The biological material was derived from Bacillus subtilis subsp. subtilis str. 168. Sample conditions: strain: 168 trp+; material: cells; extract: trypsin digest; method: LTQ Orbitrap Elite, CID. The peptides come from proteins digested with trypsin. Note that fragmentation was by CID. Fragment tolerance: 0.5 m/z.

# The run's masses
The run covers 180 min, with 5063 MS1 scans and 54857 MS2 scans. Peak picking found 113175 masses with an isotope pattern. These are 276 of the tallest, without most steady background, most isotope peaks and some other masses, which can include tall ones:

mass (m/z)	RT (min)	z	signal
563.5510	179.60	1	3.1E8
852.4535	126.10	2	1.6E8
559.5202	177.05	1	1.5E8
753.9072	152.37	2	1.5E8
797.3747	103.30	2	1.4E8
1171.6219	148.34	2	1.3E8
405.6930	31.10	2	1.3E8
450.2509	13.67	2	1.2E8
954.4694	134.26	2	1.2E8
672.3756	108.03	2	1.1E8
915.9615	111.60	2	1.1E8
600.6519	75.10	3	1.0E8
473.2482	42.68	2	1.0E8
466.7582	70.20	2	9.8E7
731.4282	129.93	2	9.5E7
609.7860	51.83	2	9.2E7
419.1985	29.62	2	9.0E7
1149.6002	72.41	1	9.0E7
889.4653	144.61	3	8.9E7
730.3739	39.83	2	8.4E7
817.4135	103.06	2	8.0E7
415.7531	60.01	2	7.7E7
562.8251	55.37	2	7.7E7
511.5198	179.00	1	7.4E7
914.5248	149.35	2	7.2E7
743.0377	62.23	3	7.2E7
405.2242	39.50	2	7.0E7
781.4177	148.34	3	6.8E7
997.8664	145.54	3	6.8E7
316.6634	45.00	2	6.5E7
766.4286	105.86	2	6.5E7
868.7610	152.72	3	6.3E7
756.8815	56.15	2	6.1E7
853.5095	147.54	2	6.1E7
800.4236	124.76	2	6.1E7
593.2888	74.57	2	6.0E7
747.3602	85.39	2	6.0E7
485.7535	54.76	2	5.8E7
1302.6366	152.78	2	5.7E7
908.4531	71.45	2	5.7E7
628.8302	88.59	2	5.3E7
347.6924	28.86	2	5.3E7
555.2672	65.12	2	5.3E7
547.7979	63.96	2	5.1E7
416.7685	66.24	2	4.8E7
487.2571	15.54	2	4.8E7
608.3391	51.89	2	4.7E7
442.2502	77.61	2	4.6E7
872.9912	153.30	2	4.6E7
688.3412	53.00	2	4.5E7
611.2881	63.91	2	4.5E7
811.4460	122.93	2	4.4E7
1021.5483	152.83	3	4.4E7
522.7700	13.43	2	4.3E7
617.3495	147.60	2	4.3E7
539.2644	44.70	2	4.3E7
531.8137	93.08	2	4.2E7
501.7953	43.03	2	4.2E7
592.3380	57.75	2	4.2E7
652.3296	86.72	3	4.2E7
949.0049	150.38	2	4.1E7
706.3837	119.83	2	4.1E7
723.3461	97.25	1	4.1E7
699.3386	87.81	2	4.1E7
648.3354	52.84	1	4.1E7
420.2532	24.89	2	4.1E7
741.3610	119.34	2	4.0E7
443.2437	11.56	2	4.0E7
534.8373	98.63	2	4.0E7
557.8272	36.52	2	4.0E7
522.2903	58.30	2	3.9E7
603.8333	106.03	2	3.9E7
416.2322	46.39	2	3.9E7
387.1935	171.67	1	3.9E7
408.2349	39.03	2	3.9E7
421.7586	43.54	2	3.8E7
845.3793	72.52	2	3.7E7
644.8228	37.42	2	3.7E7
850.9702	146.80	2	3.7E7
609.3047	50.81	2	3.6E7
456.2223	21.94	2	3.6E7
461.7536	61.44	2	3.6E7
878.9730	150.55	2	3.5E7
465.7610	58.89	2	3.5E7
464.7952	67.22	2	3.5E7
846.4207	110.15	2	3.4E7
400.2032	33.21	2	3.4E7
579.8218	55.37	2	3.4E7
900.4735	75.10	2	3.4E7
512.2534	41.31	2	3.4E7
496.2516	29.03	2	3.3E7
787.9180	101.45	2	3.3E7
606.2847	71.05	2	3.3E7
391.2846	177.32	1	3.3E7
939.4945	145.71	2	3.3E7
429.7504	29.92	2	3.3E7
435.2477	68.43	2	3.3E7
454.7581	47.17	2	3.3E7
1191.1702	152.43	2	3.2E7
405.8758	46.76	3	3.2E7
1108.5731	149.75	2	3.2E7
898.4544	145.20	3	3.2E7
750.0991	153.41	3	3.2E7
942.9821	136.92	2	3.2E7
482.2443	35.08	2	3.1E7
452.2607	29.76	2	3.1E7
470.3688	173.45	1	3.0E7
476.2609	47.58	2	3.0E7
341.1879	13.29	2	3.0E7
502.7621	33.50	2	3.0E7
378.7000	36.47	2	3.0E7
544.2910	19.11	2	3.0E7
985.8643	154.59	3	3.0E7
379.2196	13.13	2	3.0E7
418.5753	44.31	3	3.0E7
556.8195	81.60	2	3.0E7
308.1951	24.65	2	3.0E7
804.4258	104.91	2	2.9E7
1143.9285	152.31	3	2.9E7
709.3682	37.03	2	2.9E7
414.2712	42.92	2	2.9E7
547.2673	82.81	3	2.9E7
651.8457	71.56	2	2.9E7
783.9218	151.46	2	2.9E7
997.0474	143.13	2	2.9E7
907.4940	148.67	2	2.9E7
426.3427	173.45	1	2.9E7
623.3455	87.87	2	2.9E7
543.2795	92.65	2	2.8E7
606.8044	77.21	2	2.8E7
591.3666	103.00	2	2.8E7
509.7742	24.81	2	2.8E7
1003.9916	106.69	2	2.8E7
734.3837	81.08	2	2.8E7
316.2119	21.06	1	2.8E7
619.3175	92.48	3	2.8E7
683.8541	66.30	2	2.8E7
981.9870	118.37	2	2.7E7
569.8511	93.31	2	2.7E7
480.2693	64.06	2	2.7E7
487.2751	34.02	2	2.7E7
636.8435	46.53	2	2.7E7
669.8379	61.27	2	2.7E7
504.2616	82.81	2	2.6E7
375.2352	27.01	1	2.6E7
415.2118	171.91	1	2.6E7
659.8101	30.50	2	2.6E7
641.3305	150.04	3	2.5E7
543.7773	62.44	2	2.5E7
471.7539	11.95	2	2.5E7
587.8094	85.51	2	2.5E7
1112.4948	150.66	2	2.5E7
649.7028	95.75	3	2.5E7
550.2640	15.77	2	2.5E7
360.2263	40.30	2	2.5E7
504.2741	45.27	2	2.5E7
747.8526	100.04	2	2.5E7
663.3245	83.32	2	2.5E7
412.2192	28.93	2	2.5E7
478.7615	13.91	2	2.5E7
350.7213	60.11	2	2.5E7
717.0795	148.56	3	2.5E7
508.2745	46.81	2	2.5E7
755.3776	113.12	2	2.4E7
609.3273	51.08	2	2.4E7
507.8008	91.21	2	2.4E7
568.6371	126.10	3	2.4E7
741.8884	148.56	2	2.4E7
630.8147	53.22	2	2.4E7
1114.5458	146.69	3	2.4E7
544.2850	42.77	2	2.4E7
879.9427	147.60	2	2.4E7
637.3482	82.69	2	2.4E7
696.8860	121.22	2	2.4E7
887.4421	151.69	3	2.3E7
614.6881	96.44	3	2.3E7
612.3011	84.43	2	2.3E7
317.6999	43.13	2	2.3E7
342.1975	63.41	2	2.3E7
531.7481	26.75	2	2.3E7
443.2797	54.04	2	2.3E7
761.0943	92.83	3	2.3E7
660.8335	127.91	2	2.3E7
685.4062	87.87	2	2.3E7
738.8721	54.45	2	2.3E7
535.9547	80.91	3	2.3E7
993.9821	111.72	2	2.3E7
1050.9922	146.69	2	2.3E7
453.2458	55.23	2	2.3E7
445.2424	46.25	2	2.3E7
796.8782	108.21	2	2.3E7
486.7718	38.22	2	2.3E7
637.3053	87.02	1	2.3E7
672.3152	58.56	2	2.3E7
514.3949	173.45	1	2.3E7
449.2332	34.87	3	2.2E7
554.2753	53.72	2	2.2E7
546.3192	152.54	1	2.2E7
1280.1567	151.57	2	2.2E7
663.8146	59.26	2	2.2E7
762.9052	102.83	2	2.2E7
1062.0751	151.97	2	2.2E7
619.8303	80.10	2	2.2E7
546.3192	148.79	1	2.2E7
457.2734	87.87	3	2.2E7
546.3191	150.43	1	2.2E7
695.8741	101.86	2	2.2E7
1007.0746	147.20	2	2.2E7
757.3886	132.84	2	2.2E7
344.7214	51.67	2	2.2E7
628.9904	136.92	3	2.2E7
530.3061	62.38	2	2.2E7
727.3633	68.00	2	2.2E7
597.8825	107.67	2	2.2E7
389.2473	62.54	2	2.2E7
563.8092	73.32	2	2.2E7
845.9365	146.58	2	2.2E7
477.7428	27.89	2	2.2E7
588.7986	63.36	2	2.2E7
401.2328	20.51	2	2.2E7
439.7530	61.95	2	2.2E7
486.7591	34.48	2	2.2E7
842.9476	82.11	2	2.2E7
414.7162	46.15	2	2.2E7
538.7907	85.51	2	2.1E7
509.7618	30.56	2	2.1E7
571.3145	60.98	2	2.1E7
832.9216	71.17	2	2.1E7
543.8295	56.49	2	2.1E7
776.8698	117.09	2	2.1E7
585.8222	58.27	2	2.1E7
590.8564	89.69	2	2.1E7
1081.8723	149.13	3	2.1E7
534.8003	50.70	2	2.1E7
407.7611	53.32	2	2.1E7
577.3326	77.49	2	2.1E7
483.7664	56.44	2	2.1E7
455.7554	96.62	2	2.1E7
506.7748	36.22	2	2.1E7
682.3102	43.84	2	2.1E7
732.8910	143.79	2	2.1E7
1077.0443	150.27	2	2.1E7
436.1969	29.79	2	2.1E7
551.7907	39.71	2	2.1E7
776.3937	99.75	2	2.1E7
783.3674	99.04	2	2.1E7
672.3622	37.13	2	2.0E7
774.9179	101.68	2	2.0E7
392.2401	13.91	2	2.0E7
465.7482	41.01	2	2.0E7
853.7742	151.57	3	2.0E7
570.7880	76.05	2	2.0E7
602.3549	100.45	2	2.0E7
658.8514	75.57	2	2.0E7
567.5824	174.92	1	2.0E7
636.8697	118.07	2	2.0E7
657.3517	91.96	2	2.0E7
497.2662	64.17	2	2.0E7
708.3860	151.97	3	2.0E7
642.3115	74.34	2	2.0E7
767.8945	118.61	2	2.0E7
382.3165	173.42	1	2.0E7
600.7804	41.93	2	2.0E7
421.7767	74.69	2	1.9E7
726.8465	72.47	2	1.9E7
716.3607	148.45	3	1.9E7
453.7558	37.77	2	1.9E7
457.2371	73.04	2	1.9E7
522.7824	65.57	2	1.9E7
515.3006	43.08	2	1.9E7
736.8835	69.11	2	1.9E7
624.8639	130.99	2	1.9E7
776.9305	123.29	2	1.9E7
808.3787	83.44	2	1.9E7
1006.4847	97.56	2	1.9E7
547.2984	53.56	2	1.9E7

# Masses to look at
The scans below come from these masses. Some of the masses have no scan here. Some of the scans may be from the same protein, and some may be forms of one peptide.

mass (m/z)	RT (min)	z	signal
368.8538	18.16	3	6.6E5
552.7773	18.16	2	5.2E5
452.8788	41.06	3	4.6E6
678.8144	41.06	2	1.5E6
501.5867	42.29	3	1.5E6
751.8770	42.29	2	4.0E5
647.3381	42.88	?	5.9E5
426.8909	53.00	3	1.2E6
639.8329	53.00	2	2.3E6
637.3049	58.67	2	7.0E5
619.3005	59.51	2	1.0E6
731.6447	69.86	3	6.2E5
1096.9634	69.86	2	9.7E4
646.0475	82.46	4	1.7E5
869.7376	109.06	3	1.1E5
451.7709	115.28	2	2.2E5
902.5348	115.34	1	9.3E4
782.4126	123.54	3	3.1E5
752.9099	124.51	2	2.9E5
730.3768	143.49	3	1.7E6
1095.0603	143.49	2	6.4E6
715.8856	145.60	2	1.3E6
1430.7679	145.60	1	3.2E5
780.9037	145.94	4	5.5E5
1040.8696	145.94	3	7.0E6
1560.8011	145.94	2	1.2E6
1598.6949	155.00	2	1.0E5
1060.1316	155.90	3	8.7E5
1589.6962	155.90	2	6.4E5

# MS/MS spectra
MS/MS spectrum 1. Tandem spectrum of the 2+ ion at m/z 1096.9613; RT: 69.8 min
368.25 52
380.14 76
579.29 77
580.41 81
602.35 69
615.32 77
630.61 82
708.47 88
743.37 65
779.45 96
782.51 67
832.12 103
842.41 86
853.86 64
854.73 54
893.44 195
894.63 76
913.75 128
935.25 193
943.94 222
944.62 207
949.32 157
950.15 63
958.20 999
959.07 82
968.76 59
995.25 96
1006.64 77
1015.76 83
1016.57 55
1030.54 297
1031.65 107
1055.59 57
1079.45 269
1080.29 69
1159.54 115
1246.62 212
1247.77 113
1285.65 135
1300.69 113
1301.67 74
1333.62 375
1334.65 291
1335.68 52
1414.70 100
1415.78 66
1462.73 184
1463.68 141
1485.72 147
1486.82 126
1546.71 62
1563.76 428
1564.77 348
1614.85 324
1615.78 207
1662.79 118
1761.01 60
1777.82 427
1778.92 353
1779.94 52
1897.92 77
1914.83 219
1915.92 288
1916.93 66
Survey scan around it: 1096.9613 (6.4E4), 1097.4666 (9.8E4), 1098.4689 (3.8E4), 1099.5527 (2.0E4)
Rank 1: FGYYVTESSEHNAEYHPY [0.99]
From: Alpha-galactosidase (melA, O34645)
Ions assigned: b3 (368.25) | y4 (579.29) | y9^2 (580.41) | a5 (602.35) | y5 (708.47) | b13^2 (743.37) | y6 (779.45) | y13^2 (782.51) | y14^2 (832.12) | b7-H2O (842.41) | y7 (893.44) | y7 iso1 (894.63) | y15^2 (913.75) | b16^2 (958.20) | y16^2 (995.25) | y8 (1030.54) | y8 iso1 (1031.65) | y9 (1159.54) | y10 (1246.62) | y10 iso1 (1247.77) | b11 (1300.69) | b11 iso1 (1301.67) | y11 (1333.62) | y11 iso1 (1334.65) | b12 (1414.70) | b12 iso1 (1415.78) | y12 (1462.73) | y12 iso1 (1463.68) | b13 (1485.72) | b13 iso1 (1486.82) | y13-NH3 (1546.71) | y13 (1563.76) | y13 iso1 (1564.77) | b14 (1614.85) | b14 iso1 (1615.78) | y14 (1662.79) | b15 (1777.82) | b15 iso1 (1778.92) | b16-NH3 (1897.92) | b16 (1914.83) | b16 iso1 (1915.92)

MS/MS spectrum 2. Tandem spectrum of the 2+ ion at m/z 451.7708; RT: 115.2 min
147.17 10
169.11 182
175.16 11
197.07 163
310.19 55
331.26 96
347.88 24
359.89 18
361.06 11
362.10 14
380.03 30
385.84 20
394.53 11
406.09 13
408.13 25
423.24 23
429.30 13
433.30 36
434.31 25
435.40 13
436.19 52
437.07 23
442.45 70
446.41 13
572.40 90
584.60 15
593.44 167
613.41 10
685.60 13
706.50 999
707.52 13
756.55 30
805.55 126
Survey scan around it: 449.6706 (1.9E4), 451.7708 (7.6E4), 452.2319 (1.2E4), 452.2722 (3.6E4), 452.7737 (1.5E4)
Rank 1: PVLFDIAK [0.99]
From: Alpha-galactosidase (melA, O34645)
Ions assigned: y1 (147.17) | a2 (169.11) | b2 (197.07) | b3 (310.19) | y3 (331.26) | b5 (572.40) | y5 (593.44) | y6 (706.50) | y6 iso1 (707.52) | b7 (756.55) | y7 (805.55)

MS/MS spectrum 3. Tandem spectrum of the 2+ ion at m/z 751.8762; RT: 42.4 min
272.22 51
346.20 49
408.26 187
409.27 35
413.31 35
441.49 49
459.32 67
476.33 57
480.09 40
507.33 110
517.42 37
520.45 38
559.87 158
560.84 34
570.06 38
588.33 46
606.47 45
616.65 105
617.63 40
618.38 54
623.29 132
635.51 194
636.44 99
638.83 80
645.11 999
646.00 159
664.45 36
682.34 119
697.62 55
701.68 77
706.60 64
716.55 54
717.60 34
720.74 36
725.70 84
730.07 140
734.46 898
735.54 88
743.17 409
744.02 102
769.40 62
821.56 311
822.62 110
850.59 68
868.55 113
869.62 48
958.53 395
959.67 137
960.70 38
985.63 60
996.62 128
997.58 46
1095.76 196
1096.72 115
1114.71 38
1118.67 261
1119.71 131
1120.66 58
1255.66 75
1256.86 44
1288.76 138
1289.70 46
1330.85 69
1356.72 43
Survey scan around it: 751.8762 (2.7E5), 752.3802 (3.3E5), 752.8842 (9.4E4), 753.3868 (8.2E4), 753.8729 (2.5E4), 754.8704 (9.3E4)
Rank 1: TIGLC[Carbamidomethyl]HSVQVC[Carbamidomethyl]TK [0.99]
From: Alpha-galactosidase (melA, O34645)
Ions assigned: b3 (272.22) | y3 (408.26) | y3 iso1 (409.27) | y8^2 (480.09) | y4 (507.33) | a5 (517.42) | y9^2 (559.87) | y10^2 (616.65) | y5-NH3 (618.38) | y5 (635.51) | y5 iso1 (636.44) | y11^2 (645.11) | b6-H2O (664.45) | b6 (682.34) | y12^2 (701.68) | y6-H2O (716.55) | y6 (734.46) | y6 iso1 (735.54) | p-H2O^2 (743.17) | b7 (769.40) | y7 (821.56) | y7 iso1 (822.62) | b8-H2O (850.59) | b8 (868.55) | b8 iso1 (869.62) | y8 (958.53) | y8 iso1 (959.67) | b9 (996.62) | b9 iso1 (997.58) | b10 (1095.76) | b10 iso1 (1096.72) | y9 (1118.67) | y9 iso1 (1119.71) | b11 (1255.66) | b11 iso1 (1256.86) | y11 (1288.76) | y11 iso1 (1289.70) | b12 (1356.72)

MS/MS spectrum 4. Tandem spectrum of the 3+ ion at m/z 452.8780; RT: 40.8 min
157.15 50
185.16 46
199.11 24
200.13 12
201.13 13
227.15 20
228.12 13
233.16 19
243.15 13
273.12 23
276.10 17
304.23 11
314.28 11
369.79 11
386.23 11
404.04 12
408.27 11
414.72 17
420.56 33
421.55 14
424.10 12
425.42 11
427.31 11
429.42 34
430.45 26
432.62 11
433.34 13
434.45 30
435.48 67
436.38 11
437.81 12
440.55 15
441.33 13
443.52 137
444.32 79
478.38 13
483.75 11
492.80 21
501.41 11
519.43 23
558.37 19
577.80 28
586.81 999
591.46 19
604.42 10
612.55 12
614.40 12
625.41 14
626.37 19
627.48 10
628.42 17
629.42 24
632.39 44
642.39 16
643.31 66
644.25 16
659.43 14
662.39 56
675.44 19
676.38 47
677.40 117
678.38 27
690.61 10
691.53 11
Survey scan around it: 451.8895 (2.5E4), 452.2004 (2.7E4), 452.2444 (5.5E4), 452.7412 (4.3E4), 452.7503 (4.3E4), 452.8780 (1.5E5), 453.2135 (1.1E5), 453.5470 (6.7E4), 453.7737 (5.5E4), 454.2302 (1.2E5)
Rank 1: ALGMEHDGIEER [0.98]
From: Alpha-galactosidase (melA, O34645)
Ions assigned: b2 (185.16) | y8^2 (492.80) | y10^2 (586.81) | y11^2 (643.31)

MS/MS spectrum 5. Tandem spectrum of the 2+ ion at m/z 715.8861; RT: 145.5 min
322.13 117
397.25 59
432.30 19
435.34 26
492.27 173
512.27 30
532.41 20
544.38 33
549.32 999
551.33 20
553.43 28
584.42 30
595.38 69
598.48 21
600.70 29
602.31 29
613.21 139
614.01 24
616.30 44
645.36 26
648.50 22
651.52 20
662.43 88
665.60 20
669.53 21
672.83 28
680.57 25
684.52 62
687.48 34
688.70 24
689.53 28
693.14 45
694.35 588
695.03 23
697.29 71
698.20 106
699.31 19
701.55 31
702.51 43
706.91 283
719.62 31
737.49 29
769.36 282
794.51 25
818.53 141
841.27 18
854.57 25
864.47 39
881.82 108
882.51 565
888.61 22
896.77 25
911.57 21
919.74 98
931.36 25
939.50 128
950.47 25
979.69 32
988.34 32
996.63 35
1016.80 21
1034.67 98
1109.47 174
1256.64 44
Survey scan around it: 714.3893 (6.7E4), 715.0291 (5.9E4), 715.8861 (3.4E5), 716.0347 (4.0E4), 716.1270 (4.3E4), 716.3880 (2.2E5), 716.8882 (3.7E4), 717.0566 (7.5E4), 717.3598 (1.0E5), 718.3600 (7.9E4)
Rank 1: [Gln->pyro-Glu]-QTIADTVGIGGIFR [0.99]
From: Alpha-galactosidase (melA, O34645)
Ions assigned: y2 (322.13) | b4 (397.25) | y3 (435.34) | y4 (492.27) | b5 (512.27) | y5 (549.32) | y11^2 (553.43) | b6-H2O (595.38) | b6 (613.21) | b6 iso1 (614.01) | y6-NH3 (645.36) | y6 (662.43) | b7-H2O (694.35) | y7-NH3 (702.51) | p-H2O^2 (706.91) | b8 (769.36) | y8 (818.53) | b9-H2O (864.47) | b9 (882.51) | y9 (919.74) | b10 (939.50) | b11 (996.63) | y10 (1034.67) | b12 (1109.47) | b13 (1256.64)

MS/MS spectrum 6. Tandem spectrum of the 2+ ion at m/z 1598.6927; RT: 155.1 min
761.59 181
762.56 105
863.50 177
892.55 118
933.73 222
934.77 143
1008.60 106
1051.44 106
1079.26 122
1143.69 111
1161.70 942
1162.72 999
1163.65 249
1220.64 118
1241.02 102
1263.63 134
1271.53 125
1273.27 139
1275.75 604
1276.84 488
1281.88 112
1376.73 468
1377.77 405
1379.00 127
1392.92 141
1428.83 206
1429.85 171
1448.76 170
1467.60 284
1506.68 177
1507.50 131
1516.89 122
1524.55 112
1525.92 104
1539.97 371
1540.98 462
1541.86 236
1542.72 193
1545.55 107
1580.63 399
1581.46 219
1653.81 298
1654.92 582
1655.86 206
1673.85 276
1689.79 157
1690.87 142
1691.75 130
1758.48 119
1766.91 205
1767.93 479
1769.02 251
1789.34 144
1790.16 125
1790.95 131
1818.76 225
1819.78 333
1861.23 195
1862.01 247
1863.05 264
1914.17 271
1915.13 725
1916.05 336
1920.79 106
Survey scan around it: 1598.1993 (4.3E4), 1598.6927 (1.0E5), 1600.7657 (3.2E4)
Rank 1: DM[Oxidation]EEMC[Carbamidomethyl]PDAWFLN[Deamidated]YTNPMATLTGAMLR via the M+1 peak [0.40]; or DMEEM[Oxidation]C[Carbamidomethyl]PDAWFLNYTNPMATLTGAMLR via the M+2 peak [0.15]; or DM[Oxidation]EEMC[Carbamidomethyl]PDAWFLNYTN[Deamidated]PMATLTGAMLR via the M+1 peak [0.15]; or DM[Oxidation]EEMC[Carbamidomethyl]PDAWFLNYTNPMATLTGAMLR via the M+2 peak [0.15]
From: Alpha-galactosidase (melA, O34645)
Ions assigned (top candidate): y7 (761.59) | y7 iso1 (762.56) | y9 (933.73) | y9 iso1 (934.77) | y18^2 (1051.44) | y11-H2O (1143.69) | y11 (1161.70) | y12 (1275.75) | y12 iso1 (1276.84) | y13 (1376.73) | y13 iso1 (1377.77) | b11 (1428.83) | b11 iso1 (1429.85) | y25^2 (1467.60) | y14 (1539.97) | y26^2 (1540.98) | y15 (1654.92) | y15 iso1 (1655.86) | y16 (1767.93) | y16 iso1 (1769.02) | b14 (1819.78) | y17 (1915.13) | y17 iso1 (1916.05) | b15 (1920.79)

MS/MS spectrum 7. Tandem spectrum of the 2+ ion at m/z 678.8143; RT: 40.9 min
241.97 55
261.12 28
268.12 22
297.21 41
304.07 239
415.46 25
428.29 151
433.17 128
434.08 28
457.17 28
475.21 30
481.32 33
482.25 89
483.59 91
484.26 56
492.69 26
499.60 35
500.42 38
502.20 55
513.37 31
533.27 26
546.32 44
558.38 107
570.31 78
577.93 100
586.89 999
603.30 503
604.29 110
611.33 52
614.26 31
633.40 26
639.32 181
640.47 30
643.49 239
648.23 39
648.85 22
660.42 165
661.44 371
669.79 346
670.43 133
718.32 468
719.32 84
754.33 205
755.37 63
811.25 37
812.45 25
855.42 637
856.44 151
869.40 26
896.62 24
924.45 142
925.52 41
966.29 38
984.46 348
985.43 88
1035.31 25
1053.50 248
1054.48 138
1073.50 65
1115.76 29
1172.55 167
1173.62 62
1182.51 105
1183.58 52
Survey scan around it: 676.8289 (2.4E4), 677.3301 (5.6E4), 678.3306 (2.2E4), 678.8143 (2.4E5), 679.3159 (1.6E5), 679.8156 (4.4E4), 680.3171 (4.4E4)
The same neutral mass as scan 4, in a different charge state and at about the same time. Recurring here: scan 4's y8^2, y10^2 and y11^2.
Rank 1: ALGMEHDGIEER [0.99]
From: Alpha-galactosidase (melA, O34645)
Ions assigned: y2 (304.07) | y7^2 (428.29) | y3 (433.17) | y3 iso1 (434.08) | b5-H2O (484.26) | y8^2 (492.69) | b5 (502.20) | y4 (546.32) | y9^2 (558.38) | y10-H2O^2 (577.93) | y10^2 (586.89) | y5 (603.30) | y5 iso1 (604.29) | a6 (611.33) | b6 (639.32) | b6 iso1 (640.47) | y11^2 (643.49) | p-H2O^2 (669.79) | y6 (718.32) | y6 iso1 (719.32) | b7 (754.33) | b7 iso1 (755.37) | b8 (811.25) | b8 iso1 (812.45) | y7 (855.42) | y7 iso1 (856.44) | b9 (924.45) | b9 iso1 (925.52) | y8 (984.46) | y8 iso1 (985.43) | b10 (1053.50) | b10 iso1 (1054.48) | y10 (1172.55) | y10 iso1 (1173.62) | b11 (1182.51) | b11 iso1 (1183.58)

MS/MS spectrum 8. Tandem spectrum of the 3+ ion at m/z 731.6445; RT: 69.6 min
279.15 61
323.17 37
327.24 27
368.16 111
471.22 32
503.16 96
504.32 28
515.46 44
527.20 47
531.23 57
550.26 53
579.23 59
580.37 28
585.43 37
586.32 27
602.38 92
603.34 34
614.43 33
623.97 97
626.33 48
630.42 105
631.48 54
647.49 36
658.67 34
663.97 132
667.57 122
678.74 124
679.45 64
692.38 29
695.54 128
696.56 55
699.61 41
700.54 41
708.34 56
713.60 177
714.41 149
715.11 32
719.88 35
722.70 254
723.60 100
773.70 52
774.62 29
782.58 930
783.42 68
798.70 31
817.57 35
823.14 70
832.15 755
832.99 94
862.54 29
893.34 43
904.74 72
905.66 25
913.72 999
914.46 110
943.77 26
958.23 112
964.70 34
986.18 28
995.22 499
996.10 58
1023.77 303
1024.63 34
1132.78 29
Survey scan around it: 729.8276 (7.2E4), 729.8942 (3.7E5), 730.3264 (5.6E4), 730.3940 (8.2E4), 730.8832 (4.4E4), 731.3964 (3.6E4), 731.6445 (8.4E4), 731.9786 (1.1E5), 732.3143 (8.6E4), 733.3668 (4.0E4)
Same neutral mass as scan 1, at another charge and at about the same time. Shared peaks include that scan's b16^2, y4, y5, y7, y13^2, y14^2, y15^2 and y16^2.
Rank 1: FGYYVTESSEHNAEYHPY [0.99]
From: Alpha-galactosidase (melA, O34645)
Ions assigned: y2 (279.15) | b3 (368.16) | a4 (503.16) | b4 (531.23) | y4 (579.23) | a5 (602.38) | y10^2 (623.97) | b5 (630.42) | b5 iso1 (631.48) | y16^3 (663.97) | y11^2 (667.57) | y5 (708.34) | y12-H2O^2 (722.70) | y13^2 (782.58) | y14^2 (832.15) | y7 (893.34) | y15^2 (913.72) | b16^2 (958.23) | y16^2 (995.22) | y17^2 (1023.77)

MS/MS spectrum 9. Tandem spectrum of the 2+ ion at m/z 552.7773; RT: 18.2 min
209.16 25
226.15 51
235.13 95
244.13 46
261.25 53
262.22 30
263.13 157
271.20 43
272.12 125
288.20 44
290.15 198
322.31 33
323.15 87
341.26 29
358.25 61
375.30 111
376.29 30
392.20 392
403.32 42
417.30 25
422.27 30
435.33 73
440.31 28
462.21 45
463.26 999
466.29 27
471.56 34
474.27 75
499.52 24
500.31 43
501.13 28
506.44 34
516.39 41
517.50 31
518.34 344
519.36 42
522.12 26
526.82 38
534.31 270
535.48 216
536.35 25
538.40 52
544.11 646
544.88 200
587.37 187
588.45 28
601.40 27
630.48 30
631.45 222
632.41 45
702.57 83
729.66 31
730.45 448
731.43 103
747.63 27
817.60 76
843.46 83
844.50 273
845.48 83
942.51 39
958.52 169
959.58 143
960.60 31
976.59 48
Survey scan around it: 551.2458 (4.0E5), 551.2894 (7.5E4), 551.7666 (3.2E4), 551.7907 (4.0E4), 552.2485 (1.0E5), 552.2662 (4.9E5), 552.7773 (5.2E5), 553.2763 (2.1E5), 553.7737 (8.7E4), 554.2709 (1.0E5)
Rank 1: MRDDIVNNK [0.99]
From: Alpha-galactosidase (melA, O34645)
Ions assigned: y2-NH3 (244.13) | y2 (261.25) | b2-NH3 (271.20) | b2 (288.20) | y3-NH3 (358.25) | y3 or a3 (375.30) | b3 (403.32) | y4 (474.27) | b4-H2O (500.31) | b4 (518.34) | b4 iso1 (519.36) | p-H2O^2 (544.11) | y5 (587.37) | y5 iso1 (588.45) | b5 (631.45) | b5 iso1 (632.41) | y6 (702.57) | b6 (730.45) | b6 iso1 (731.43) | y7 (817.60) | b7 (844.50) | b7 iso1 (845.48) | b8 (958.52)

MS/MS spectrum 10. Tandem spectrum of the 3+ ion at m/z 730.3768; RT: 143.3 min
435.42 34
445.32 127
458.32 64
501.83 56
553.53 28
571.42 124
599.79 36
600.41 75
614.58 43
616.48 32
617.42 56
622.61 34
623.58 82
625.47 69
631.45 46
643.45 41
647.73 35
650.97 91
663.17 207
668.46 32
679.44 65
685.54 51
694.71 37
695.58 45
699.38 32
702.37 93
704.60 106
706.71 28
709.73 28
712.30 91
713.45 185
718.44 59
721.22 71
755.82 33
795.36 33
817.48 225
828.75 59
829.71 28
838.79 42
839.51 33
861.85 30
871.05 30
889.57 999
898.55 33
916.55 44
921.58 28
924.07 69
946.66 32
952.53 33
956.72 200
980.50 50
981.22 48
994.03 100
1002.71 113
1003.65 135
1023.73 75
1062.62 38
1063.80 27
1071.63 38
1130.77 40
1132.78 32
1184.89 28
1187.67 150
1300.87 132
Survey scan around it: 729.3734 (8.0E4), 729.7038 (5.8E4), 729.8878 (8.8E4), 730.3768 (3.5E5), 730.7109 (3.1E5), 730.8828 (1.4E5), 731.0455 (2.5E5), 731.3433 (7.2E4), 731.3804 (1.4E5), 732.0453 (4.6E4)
Rank 1: NYPELISELQIPLDEYPR [0.99]
From: Alpha-galactosidase (melA, O34645)
Ions assigned: y3 (435.42) | y7^2 (445.32) | b5-NH3 (600.41) | b5 (617.42) | y10^2 (622.61) | b11^2 (650.97) | y5 (679.44) | b6-NH3 (713.45) | b7 (817.48) | y7 (889.57) | b8 (946.66) | y16^2 (956.72) | y8 (1002.71) | y9 (1130.77) | b10 (1187.67) | b11 (1300.87)

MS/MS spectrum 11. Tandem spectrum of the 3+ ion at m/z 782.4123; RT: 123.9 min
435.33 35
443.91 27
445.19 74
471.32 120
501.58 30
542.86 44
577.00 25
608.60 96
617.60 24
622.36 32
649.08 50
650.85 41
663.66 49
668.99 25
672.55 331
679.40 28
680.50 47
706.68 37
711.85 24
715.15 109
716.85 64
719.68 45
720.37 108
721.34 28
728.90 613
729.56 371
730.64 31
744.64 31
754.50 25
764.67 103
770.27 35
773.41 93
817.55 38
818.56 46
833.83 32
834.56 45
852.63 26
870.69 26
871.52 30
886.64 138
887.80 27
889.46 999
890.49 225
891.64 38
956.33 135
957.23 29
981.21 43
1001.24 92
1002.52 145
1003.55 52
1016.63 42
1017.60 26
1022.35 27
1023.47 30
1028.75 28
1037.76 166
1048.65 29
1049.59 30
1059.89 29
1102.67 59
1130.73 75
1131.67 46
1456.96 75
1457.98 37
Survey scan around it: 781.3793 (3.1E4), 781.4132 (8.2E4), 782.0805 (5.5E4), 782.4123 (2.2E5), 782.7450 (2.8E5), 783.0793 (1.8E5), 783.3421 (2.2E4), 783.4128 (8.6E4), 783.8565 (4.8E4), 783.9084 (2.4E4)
Against scan 10, this peptide measures about 156.11 Da heavier. Shared peaks include that scan's y3, y5, y7, y8, y9 and y10^2. Moved by the same mass, divided by the ion's charge: scan 10's b5 to 773.41 (b6 here), b8 to 1102.67 (b9 here), b11 to 1456.96 (b12 here), b11^2 to 728.90 (b12^2 here).
Rank 1: RNYPELISELQIPLDEYPR [0.99]
From: Alpha-galactosidase (melA, O34645)
Ions assigned: y3 (435.33) | b10^2 (608.60) | y10^2 (622.36) | b11^2 (672.55) | y5 (679.40) | b12-H2O^2 or b12-NH3^2 (720.37) | b12^2 (728.90) | b6 (773.41) | y7-H2O (871.52) | b7 (886.64) | b7 iso1 (887.80) | y7 (889.46) | y7 iso1 (890.49) | b16^2 (956.33) | y8 (1002.52) | y8 iso1 (1003.55) | b17^2 (1037.76) | b9 (1102.67) | y9 (1130.73) | y9 iso1 (1131.67) | b12 (1456.96) | b12 iso1 (1457.98)

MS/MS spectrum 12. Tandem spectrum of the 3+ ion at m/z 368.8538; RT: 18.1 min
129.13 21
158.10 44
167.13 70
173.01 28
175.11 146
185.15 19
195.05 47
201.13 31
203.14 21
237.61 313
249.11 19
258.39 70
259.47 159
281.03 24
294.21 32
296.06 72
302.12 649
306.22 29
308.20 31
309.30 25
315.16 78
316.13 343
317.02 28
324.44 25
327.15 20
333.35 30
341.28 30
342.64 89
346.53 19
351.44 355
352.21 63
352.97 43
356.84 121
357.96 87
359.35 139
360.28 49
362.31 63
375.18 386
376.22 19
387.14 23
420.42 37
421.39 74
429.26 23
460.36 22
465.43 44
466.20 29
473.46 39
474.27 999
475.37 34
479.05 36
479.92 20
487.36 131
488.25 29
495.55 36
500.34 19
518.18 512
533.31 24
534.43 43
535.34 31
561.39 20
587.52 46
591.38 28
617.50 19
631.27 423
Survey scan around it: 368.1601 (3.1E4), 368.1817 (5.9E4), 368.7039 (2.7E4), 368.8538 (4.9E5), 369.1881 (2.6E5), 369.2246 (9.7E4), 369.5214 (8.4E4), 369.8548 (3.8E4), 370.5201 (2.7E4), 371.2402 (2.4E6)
The same neutral mass as scan 9, at another charge and at about the same time. Recurring here: that scan's b4, b5 and y4.
Rank 1: MRDDIVNNK [0.99]
From: Alpha-galactosidase (melA, O34645)
Ions assigned: y1-H2O (129.13) | y4^2 (237.61) | b4^2 (259.47) | y5^2 (294.21) | b5^2 (316.13) | y6-H2O^2 (342.64) | y6^2 (351.44) | b6-H2O^2 (356.84) | y3 (375.18) | y3 iso1 (376.22) | y4 (474.27) | y4 iso1 (475.37) | y8^2 (487.36) | b4 (518.18) | b5 (631.27)

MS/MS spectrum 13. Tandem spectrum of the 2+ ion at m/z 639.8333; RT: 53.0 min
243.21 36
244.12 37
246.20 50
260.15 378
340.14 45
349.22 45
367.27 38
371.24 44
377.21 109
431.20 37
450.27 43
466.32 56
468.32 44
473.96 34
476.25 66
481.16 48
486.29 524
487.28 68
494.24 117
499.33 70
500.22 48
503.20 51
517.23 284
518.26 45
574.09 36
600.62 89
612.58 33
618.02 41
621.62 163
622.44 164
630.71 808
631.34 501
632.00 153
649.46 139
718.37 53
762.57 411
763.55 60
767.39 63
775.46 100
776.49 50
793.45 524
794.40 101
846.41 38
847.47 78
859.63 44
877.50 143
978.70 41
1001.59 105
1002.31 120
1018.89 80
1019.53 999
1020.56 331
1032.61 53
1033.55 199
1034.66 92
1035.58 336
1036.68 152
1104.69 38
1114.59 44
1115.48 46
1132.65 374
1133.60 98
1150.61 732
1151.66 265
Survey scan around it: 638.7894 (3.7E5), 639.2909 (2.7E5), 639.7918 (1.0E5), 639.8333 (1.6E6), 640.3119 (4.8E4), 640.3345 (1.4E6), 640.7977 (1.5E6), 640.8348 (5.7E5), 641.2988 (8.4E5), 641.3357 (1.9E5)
Rank 1: KDGTDLYPEIK [0.99]
From: Alpha-galactosidase (melA, O34645)
Ions assigned: y2-NH3 (243.21) | b2 (244.12) | y2 (260.15) | y3-H2O (371.24) | y4-H2O (468.32) | y4 (486.29) | y4 iso1 (487.28) | b5-H2O (499.33) | b5 (517.23) | b5 iso1 (518.26) | p-H2O^2 (630.71) | y5 (649.46) | y6 (762.57) | y6 iso1 (763.55) | b7-H2O (775.46) | b7 (793.45) | b7 iso1 (794.40) | y7-H2O (859.63) | y7 (877.50) | y8 (978.70) | b9-H2O (1001.59) | b9 (1019.53) | b9 iso1 (1020.56) | y9 (1035.58) | y9 iso1 (1036.68) | a10 (1104.69) | b10-H2O (1114.59) | b10-NH3 (1115.48) | b10 (1132.65) | y10 (1150.61) | y10 iso1 (1151.66)

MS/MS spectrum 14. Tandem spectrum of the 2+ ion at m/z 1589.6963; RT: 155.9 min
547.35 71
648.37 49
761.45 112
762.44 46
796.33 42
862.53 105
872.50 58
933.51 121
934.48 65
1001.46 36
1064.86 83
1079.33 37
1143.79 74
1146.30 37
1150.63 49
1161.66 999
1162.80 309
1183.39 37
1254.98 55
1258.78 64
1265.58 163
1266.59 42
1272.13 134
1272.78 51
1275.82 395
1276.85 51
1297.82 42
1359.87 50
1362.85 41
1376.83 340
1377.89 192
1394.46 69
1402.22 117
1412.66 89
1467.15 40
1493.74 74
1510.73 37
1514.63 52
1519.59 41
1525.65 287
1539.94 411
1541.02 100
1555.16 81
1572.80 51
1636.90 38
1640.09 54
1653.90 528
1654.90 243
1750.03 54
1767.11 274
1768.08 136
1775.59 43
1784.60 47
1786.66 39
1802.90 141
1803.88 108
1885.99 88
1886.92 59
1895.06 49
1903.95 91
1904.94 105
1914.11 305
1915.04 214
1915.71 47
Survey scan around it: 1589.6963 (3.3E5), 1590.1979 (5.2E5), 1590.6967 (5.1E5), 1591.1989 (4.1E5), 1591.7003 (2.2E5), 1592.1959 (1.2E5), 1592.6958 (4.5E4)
Rank 1: DMEEMC[Carbamidomethyl]PDAWFLNYTNPMATLTGAMLR [0.99]
From: Alpha-galactosidase (melA, O34645)
Ions assigned: y5 (547.35) | y6 (648.37) | y7 (761.45) | y7 iso1 (762.44) | b6 (796.33) | y8 (862.53) | y9 (933.51) | y9 iso1 (934.48) | y10 (1064.86) | b9 (1079.33) | y11 (1161.66) | y11 iso1 (1162.80) | y12-NH3 (1258.78) | b10 (1265.58) | b10 iso1 (1266.59) | y22^2 (1272.13) | y12 (1275.82) | y12 iso1 (1276.85) | y13-NH3 (1359.87) | y13 (1376.83) | y13 iso1 (1377.89) | y24^2 (1402.22) | b11 (1412.66) | b12 (1525.65) | y14 (1539.94) | y14 iso1 (1541.02) | y15-NH3 (1636.90) | y15 (1653.90) | y15 iso1 (1654.90) | y16-NH3 (1750.03) | y16 (1767.11) | y16 iso1 (1768.08) | b14 (1802.90) | b14 iso1 (1803.88) | b15-H2O (1885.99) | b15 (1903.95) | b15 iso1 (1904.94) | y17 (1914.11) | y17 iso1 (1915.04)

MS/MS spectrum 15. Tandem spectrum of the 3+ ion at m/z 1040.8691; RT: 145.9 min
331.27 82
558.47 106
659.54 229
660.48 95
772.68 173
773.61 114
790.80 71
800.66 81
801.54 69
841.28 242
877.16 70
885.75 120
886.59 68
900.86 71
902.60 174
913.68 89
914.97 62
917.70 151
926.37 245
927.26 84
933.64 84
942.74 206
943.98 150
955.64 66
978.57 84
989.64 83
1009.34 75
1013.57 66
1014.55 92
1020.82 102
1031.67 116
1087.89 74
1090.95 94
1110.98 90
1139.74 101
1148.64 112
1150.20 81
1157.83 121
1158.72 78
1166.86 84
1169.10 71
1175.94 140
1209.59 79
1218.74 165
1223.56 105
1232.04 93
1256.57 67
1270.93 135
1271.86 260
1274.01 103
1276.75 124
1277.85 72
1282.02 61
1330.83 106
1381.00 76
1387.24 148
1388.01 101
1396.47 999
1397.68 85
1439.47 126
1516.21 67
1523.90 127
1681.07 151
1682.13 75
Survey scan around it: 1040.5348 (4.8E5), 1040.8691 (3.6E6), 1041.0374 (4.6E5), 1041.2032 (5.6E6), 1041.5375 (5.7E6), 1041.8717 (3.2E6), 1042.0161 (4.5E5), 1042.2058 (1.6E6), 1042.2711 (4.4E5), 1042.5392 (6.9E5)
Rank 1: IIEAMETNEPFTFGGNVLNTGLITNLPSK [0.90]
From: Alpha-galactosidase (melA, O34645)
Ions assigned: y3 (331.27) | y5 or b5 (558.47) | y6 (659.54) | y6 iso1 (660.48) | y7 (772.68) | y8 (885.75) | y8 iso1 (886.59) | b8 (902.60) | b17^2 (926.37) | y9 (942.74) | b9-H2O (1013.57) | b9-NH3 (1014.55) | b9 (1031.67) | y11-H2O (1139.74) | y11 (1157.83) | y11 iso1 (1158.72) | b23^2 (1232.04) | y12 (1270.93) | b13 (1523.90)

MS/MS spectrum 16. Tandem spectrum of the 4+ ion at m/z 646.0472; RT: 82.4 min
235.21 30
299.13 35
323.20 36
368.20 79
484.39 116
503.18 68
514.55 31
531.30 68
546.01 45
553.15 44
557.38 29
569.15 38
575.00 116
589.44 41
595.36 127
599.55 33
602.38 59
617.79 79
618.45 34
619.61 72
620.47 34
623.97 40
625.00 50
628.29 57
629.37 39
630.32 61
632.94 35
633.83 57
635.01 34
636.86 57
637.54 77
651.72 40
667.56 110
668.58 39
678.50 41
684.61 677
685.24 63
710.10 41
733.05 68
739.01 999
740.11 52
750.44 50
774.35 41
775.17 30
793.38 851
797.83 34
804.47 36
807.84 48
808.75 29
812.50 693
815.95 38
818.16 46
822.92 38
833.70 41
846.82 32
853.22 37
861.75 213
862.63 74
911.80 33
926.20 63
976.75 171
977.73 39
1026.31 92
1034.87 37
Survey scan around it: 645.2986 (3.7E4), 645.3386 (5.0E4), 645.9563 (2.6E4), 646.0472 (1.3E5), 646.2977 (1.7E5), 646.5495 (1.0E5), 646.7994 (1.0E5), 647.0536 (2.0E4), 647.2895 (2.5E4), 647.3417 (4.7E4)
Against scan 8, this peptide measures about 388.25 Da heavier. The peaks in common include that scan's b3, b4 and b5. Shifted by that mass, divided by the ion's charge: scan 8's y2 to 667.56 (y5 here), y11^2 to 861.75 (y14^2 here), y13^2 to 976.75 (y16^2 here), y14^2 to 1026.31 (y17^2 here), y16^3 to 793.38 (y19^3 here).
Rank 1: FGYYVTESSEHNAEYHPYFIK [0.99]
From: Alpha-galactosidase (melA, O34645)
Ions assigned: b3 (368.20) | y7^2 (484.39) | b4 (531.30) | y14^3 (575.00) | b5 (630.32) | y5 (667.56) | y5 iso1 (668.58) | y17^3 (684.61) | y18^3 (739.01) | y19^3 (793.38) | y6 (804.47) | b20^3 or y20^3 (812.50) | y14^2 (861.75) | y16^2 (976.75) | y17^2 (1026.31)

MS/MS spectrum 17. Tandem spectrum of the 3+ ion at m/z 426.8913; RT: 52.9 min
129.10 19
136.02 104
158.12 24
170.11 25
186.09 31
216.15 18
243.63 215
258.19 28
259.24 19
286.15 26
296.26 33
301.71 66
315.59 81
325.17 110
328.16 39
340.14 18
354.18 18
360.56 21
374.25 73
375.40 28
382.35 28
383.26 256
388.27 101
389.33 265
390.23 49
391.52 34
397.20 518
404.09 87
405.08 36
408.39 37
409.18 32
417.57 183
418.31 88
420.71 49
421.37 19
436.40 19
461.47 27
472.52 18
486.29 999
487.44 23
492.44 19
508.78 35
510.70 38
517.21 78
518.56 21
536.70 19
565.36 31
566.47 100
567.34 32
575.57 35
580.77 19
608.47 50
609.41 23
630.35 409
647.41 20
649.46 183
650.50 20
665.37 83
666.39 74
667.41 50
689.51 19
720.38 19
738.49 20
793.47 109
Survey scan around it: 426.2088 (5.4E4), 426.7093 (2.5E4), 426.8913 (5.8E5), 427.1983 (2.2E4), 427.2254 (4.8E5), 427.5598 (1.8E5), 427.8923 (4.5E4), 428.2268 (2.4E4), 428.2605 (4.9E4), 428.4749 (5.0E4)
Same neutral mass as scan 13, in a different charge state and at about the same time. Recurring here: scan 13's b5, b7, y4 and y5.
Rank 1: KDGTDLYPEIK [0.99]
From: Alpha-galactosidase (melA, O34645)
Ions assigned: Y immonium (136.02) | y4^2 (243.63) | b6^2 (315.59) | y5^2 (325.17) | b7-H2O^2 (388.27) | y3 (389.33) | y3 iso1 (390.23) | b7^2 (397.20) | y4 (486.29) | y4 iso1 (487.44) | b5 (517.21) | b6 (630.35) | y5 (649.46) | y5 iso1 (650.50) | b7 (793.47)

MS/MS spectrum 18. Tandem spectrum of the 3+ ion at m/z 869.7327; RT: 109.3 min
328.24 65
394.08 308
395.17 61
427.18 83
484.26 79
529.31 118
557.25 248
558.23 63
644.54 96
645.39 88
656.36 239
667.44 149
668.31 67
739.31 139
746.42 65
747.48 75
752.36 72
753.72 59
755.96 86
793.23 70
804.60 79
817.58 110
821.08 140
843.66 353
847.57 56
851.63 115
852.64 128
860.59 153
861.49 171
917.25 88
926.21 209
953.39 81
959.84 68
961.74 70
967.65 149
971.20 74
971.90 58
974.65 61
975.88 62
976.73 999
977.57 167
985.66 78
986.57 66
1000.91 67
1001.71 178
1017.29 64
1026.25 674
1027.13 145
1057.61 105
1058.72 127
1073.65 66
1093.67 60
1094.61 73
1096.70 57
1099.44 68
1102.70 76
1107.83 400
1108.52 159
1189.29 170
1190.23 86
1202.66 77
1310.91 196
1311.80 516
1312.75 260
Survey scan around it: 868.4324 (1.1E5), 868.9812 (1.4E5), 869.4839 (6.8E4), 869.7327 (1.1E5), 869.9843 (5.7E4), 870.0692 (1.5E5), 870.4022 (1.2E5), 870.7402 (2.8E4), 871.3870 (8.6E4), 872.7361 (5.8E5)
Relative to scan 16, this peptide measures about 26.02 Da heavier. Shared peaks include scan 16's y5, y6, y7^2, y14^2, y16^2, y17^2 and y19^3. Shifted by that mass: that scan's b3 to 394.08, b4 to 557.25, b5 to 656.36.
Rank 1: [Delta:H(2)C(2)]-FGYYVTESSEHNAEYHPYFIK [0.85]
From: Alpha-galactosidase (melA, O34645)
Ions assigned: b3 (394.08) | b3 iso1 (395.17) | y7^2 (484.26) | a4 (529.31) | b4 (557.25) | b4 iso1 (558.23) | b5 (656.36) | y5 (667.44) | y5 iso1 (668.31) | b6-H2O (739.31) | b13-H2O^2 (747.48) | y19^3 (793.23) | y6 (804.60) | b14^2 (821.08) | y14-H2O^2 (852.64) | y14^2 (861.49) | y15^2 (926.21) | y7 (967.65) | b16^2 (971.20) | y16^2 (976.73) | y17^2 (1026.25) | y8 (1096.70) | y18^2 (1107.83) | y19^2 (1189.29)

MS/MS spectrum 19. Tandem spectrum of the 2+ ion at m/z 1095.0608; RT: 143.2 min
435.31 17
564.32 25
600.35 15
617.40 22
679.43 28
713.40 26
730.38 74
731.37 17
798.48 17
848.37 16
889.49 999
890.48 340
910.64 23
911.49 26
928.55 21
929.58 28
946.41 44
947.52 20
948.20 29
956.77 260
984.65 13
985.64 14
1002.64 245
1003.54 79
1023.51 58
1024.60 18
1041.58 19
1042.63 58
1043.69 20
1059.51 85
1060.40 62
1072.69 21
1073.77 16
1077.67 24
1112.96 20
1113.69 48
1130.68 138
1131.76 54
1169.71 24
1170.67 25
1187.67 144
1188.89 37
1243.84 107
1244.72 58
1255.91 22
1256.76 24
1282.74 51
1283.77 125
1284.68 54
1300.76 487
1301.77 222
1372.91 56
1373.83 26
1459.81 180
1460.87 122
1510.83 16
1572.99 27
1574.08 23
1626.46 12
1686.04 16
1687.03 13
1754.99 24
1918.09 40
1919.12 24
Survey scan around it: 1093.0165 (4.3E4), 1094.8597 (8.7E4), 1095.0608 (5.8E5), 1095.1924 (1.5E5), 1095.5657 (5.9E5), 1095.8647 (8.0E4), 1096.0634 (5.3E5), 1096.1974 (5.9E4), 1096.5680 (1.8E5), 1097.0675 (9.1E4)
Same neutral mass as scan 10, in a different charge state and at about the same time. Shared peaks include that scan's b10, b11, y3, y5, y7, y8, y9 and y16^2.
Rank 1: NYPELISELQIPLDEYPR [0.99]
From: Alpha-galactosidase (melA, O34645)
Ions assigned: y3 (435.31) | y4 (564.32) | b5-NH3 (600.35) | b5 (617.40) | y5 (679.43) | b6-NH3 (713.40) | y7 (889.49) | y7 iso1 (890.48) | b8-H2O (928.55) | b8-NH3 (929.58) | b8 (946.41) | b8 iso1 (947.52) | y16^2 (956.77) | y8 (1002.64) | y8 iso1 (1003.54) | b9-H2O (1041.58) | b9-NH3 (1042.63) | b9-NH3 iso1 (1043.69) | b9 (1059.51) | b9 iso1 (1060.40) | y9-NH3 (1113.69) | y9 (1130.68) | y9 iso1 (1131.76) | b10-H2O (1169.71) | b10-NH3 (1170.67) | b10 (1187.67) | y10 (1243.84) | y10 iso1 (1244.72) | b11-H2O (1282.74) | b11-NH3 (1283.77) | b11-NH3 iso1 (1284.68) | b11 (1300.76) | b11 iso1 (1301.77) | y11 (1372.91) | y11 iso1 (1373.83) | y12 (1459.81) | y12 iso1 (1460.87) | b13 (1510.83) | y13 (1572.99) | y13 iso1 (1574.08) | b15 (1754.99) | b16 (1918.09) | b16 iso1 (1919.12)

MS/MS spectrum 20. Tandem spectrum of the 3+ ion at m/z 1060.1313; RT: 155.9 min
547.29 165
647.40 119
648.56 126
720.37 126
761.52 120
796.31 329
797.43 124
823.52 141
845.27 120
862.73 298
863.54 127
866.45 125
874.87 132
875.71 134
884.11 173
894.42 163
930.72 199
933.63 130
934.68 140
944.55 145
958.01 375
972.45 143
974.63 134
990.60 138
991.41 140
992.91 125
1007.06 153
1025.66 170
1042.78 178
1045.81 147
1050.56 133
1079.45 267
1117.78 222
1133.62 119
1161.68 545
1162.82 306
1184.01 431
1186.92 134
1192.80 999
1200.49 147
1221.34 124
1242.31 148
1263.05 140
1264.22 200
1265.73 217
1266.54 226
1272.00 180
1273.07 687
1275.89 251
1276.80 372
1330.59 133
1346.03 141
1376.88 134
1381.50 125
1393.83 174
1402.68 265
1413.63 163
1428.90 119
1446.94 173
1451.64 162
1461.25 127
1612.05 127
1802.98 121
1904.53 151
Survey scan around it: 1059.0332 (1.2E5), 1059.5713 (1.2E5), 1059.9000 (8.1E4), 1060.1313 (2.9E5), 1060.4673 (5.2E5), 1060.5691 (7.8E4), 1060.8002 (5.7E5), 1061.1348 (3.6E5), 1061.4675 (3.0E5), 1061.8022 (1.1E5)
Same neutral mass as scan 14, in a different charge state and at about the same time. Recurring here: scan 14's y6, y7, y8, y9, y11, y12, y13 and y22^2.
Rank 1: DMEEMC[Carbamidomethyl]PDAWFLNYTNPMATLTGAMLR [0.99]
From: Alpha-galactosidase (melA, O34645)
Ions assigned: y5 (547.29) | y6 (648.56) | y7 (761.52) | b6 (796.31) | b6 iso1 (797.43) | y8 (862.73) | y8 iso1 (863.54) | y16^2 (884.11) | y9 (933.63) | y18^2 (1050.56) | b9 (1079.45) | y11 (1161.68) | y11 iso1 (1162.82) | y22^2 (1272.00) | y12 (1275.89) | y13 (1376.88)

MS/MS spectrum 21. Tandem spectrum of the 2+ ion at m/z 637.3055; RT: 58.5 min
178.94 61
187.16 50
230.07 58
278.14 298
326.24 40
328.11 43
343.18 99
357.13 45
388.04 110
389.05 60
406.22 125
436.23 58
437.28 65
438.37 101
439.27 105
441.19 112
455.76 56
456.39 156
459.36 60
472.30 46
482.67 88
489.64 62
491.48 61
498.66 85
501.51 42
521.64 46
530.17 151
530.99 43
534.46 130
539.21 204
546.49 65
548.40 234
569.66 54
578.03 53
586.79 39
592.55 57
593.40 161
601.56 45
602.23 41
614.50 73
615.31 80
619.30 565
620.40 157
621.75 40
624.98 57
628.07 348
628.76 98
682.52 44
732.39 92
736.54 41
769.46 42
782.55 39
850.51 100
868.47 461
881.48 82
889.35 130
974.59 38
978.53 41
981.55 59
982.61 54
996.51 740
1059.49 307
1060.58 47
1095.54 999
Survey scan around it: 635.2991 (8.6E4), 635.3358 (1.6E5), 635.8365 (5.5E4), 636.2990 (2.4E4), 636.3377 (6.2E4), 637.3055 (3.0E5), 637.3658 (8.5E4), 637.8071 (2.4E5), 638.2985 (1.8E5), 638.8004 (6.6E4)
Against scan 3, this peptide measures about 229.14 Da lighter. Shared peaks include that scan's b7, b8, b9 and b10. Shifted by that mass: that scan's y3 to 178.94 (y1 here), y4 to 278.14 (y2 here), y5 to 406.22 (y3 here), y9 to 889.35 (y7 here), y11 to 1059.49 (y9 here).
Rank 1: TIGLC[Carbamidomethyl]HSVQVC[Carbamidomethyl] [0.99]
From: Alpha-galactosidase (melA, O34645)
Ions assigned: y1 (178.94) | a2 (187.16) | y2 (278.14) | y3 (406.22) | y9^2 (530.17) | b10^2 (548.40) | y10^2 (586.79) | p-H2O^2 (628.07) | b7 (769.46) | b8-H2O (850.51) | b8 (868.47) | y7 (889.35) | b9-H2O (978.53) | b9 (996.51) | y9 (1059.49) | y9 iso1 (1060.58) | b10 (1095.54)

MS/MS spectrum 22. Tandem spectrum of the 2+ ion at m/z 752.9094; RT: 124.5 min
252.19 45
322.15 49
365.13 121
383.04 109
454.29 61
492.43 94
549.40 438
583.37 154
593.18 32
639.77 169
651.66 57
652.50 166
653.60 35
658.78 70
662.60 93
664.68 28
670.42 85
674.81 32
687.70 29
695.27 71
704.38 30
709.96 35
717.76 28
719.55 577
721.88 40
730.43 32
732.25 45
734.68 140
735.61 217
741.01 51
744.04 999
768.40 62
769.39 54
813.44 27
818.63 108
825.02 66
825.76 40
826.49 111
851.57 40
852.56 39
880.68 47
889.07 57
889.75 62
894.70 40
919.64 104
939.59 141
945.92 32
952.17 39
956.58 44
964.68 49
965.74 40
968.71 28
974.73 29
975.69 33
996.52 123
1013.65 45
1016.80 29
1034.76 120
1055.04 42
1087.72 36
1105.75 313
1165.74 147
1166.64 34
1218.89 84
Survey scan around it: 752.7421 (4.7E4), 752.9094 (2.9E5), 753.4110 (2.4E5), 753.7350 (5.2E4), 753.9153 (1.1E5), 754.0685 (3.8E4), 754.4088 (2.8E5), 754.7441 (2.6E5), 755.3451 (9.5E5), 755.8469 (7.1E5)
Against scan 5, this peptide measures about 74.05 Da heavier. The peaks in common include that scan's y4, y5, y6, y8, y9 and y10. Shifted by that mass: that scan's b9 to 956.58, b10 to 1013.65.
Rank 1: [Carbamidomethyl]-QTIADTVGIGGIFR [0.60]
From: Alpha-galactosidase (melA, O34645), if the peptide is right
Ions assigned: b4-NH3 (454.29) | y4 (492.43) | y5 (549.40) | y6 (662.60) | b6-NH3 (670.42) | y7 (719.55) | p-H2O^2 (744.04) | y8 (818.63) | b8-NH3 (826.49) | y9 (919.64) | b9-NH3 (939.59) | b9 (956.58) | b10 (1013.65) | y10 (1034.76) | y11-H2O (1087.72) | y11 (1105.75) | b12-H2O (1165.74) | y12 (1218.89)

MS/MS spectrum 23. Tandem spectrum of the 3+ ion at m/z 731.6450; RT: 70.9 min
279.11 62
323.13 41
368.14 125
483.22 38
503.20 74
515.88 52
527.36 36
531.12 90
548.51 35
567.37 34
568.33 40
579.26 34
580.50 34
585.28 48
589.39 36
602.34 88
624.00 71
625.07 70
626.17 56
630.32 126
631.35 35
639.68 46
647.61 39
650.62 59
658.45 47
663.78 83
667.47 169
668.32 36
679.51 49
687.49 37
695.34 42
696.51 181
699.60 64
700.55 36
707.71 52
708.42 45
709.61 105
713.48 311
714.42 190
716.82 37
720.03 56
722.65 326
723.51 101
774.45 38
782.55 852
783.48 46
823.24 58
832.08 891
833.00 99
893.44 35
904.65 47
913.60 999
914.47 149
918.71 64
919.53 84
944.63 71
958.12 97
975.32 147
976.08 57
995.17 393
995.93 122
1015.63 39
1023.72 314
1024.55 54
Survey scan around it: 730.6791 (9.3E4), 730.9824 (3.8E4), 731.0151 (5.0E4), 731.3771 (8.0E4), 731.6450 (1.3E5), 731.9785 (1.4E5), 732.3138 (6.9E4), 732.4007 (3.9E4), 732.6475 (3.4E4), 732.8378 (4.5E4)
The same precursor as scan 8. Shared peaks include that scan's y7, y11^2, y13^2, y14^2, y15^2, y16^2, y16^3 and y17^2.
Rank 1: FGYYVTESSEHNAEYHPY [0.99]
From: Alpha-galactosidase (melA, O34645)
Ions assigned: y2 (279.11) | b3 (368.14) | b4 (531.12) | y4 (579.26) | a5 (602.34) | b5 (630.32) | b5 iso1 (631.35) | y16^3 (663.78) | y11^2 (667.47) | y13^2 (782.55) | y14^2 (832.08) | y7 (893.44) | y15^2 (913.60) | b16^2 (958.12) | y16^2 (995.17) | y17^2 (1023.72)

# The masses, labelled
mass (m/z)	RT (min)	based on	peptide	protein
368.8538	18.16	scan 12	MRDDIVNNK	melA
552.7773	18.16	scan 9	MRDDIVNNK	melA
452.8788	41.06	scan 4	ALGMEHDGIEER	melA
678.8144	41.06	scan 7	ALGMEHDGIEER	melA
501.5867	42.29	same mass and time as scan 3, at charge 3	TIGLC[Carbamidomethyl]HSVQVC[Carbamidomethyl]TK	melA
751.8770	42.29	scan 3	TIGLC[Carbamidomethyl]HSVQVC[Carbamidomethyl]TK	melA
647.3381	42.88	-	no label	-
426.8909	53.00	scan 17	KDGTDLYPEIK	melA
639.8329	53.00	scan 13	KDGTDLYPEIK	melA
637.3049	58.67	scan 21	TIGLC[Carbamidomethyl]HSVQVC[Carbamidomethyl]	melA
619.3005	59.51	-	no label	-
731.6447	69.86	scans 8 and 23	FGYYVTESSEHNAEYHPY	melA
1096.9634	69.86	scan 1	FGYYVTESSEHNAEYHPY	melA
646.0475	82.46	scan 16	FGYYVTESSEHNAEYHPYFIK	melA
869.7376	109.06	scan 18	[Delta:H(2)C(2)]-FGYYVTESSEHNAEYHPYFIK	melA
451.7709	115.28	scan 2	PVLFDIAK	melA
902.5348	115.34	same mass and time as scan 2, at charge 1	PVLFDIAK	melA
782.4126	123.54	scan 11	RNYPELISELQIPLDEYPR	melA
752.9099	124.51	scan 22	[Carbamidomethyl]-QTIADTVGIGGIFR (uncertain)	melA, if the peptide is right
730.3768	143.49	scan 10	NYPELISELQIPLDEYPR	melA
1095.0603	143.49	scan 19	NYPELISELQIPLDEYPR	melA
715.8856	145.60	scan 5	[Gln->pyro-Glu]-QTIADTVGIGGIFR	melA
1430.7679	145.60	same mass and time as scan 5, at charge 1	[Gln->pyro-Glu]-QTIADTVGIGGIFR	melA
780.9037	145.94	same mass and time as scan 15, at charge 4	IIEAMETNEPFTFGGNVLNTGLITNLPSK	melA
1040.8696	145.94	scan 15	IIEAMETNEPFTFGGNVLNTGLITNLPSK	melA
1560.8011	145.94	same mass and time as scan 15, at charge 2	IIEAMETNEPFTFGGNVLNTGLITNLPSK	melA
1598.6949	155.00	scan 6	DM[Oxidation]EEMC[Carbamidomethyl]PDAWFLN[Deamidated]YTNPMATLTGAMLR via the M+1 peak (modification uncertain)	melA
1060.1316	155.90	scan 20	DMEEMC[Carbamidomethyl]PDAWFLNYTNPMATLTGAMLR	melA
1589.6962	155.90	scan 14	DMEEMC[Carbamidomethyl]PDAWFLNYTNPMATLTGAMLR	melA

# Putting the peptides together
- Scans 1, 2, 3, 4, 5, 6, 7, 8, 9, 10, 11, 12, 13, 14, 15, 16, 17, 18, 19, 20, 21 and 23: 13 peptides of Alpha-galactosidase (melA, O34645). These scans cover residues 106-119, 125-159, 165-177, 182-193, 208-218, 241-280, 292-300 and 314-342 of its 432 residues. Scan 22 may belong here too.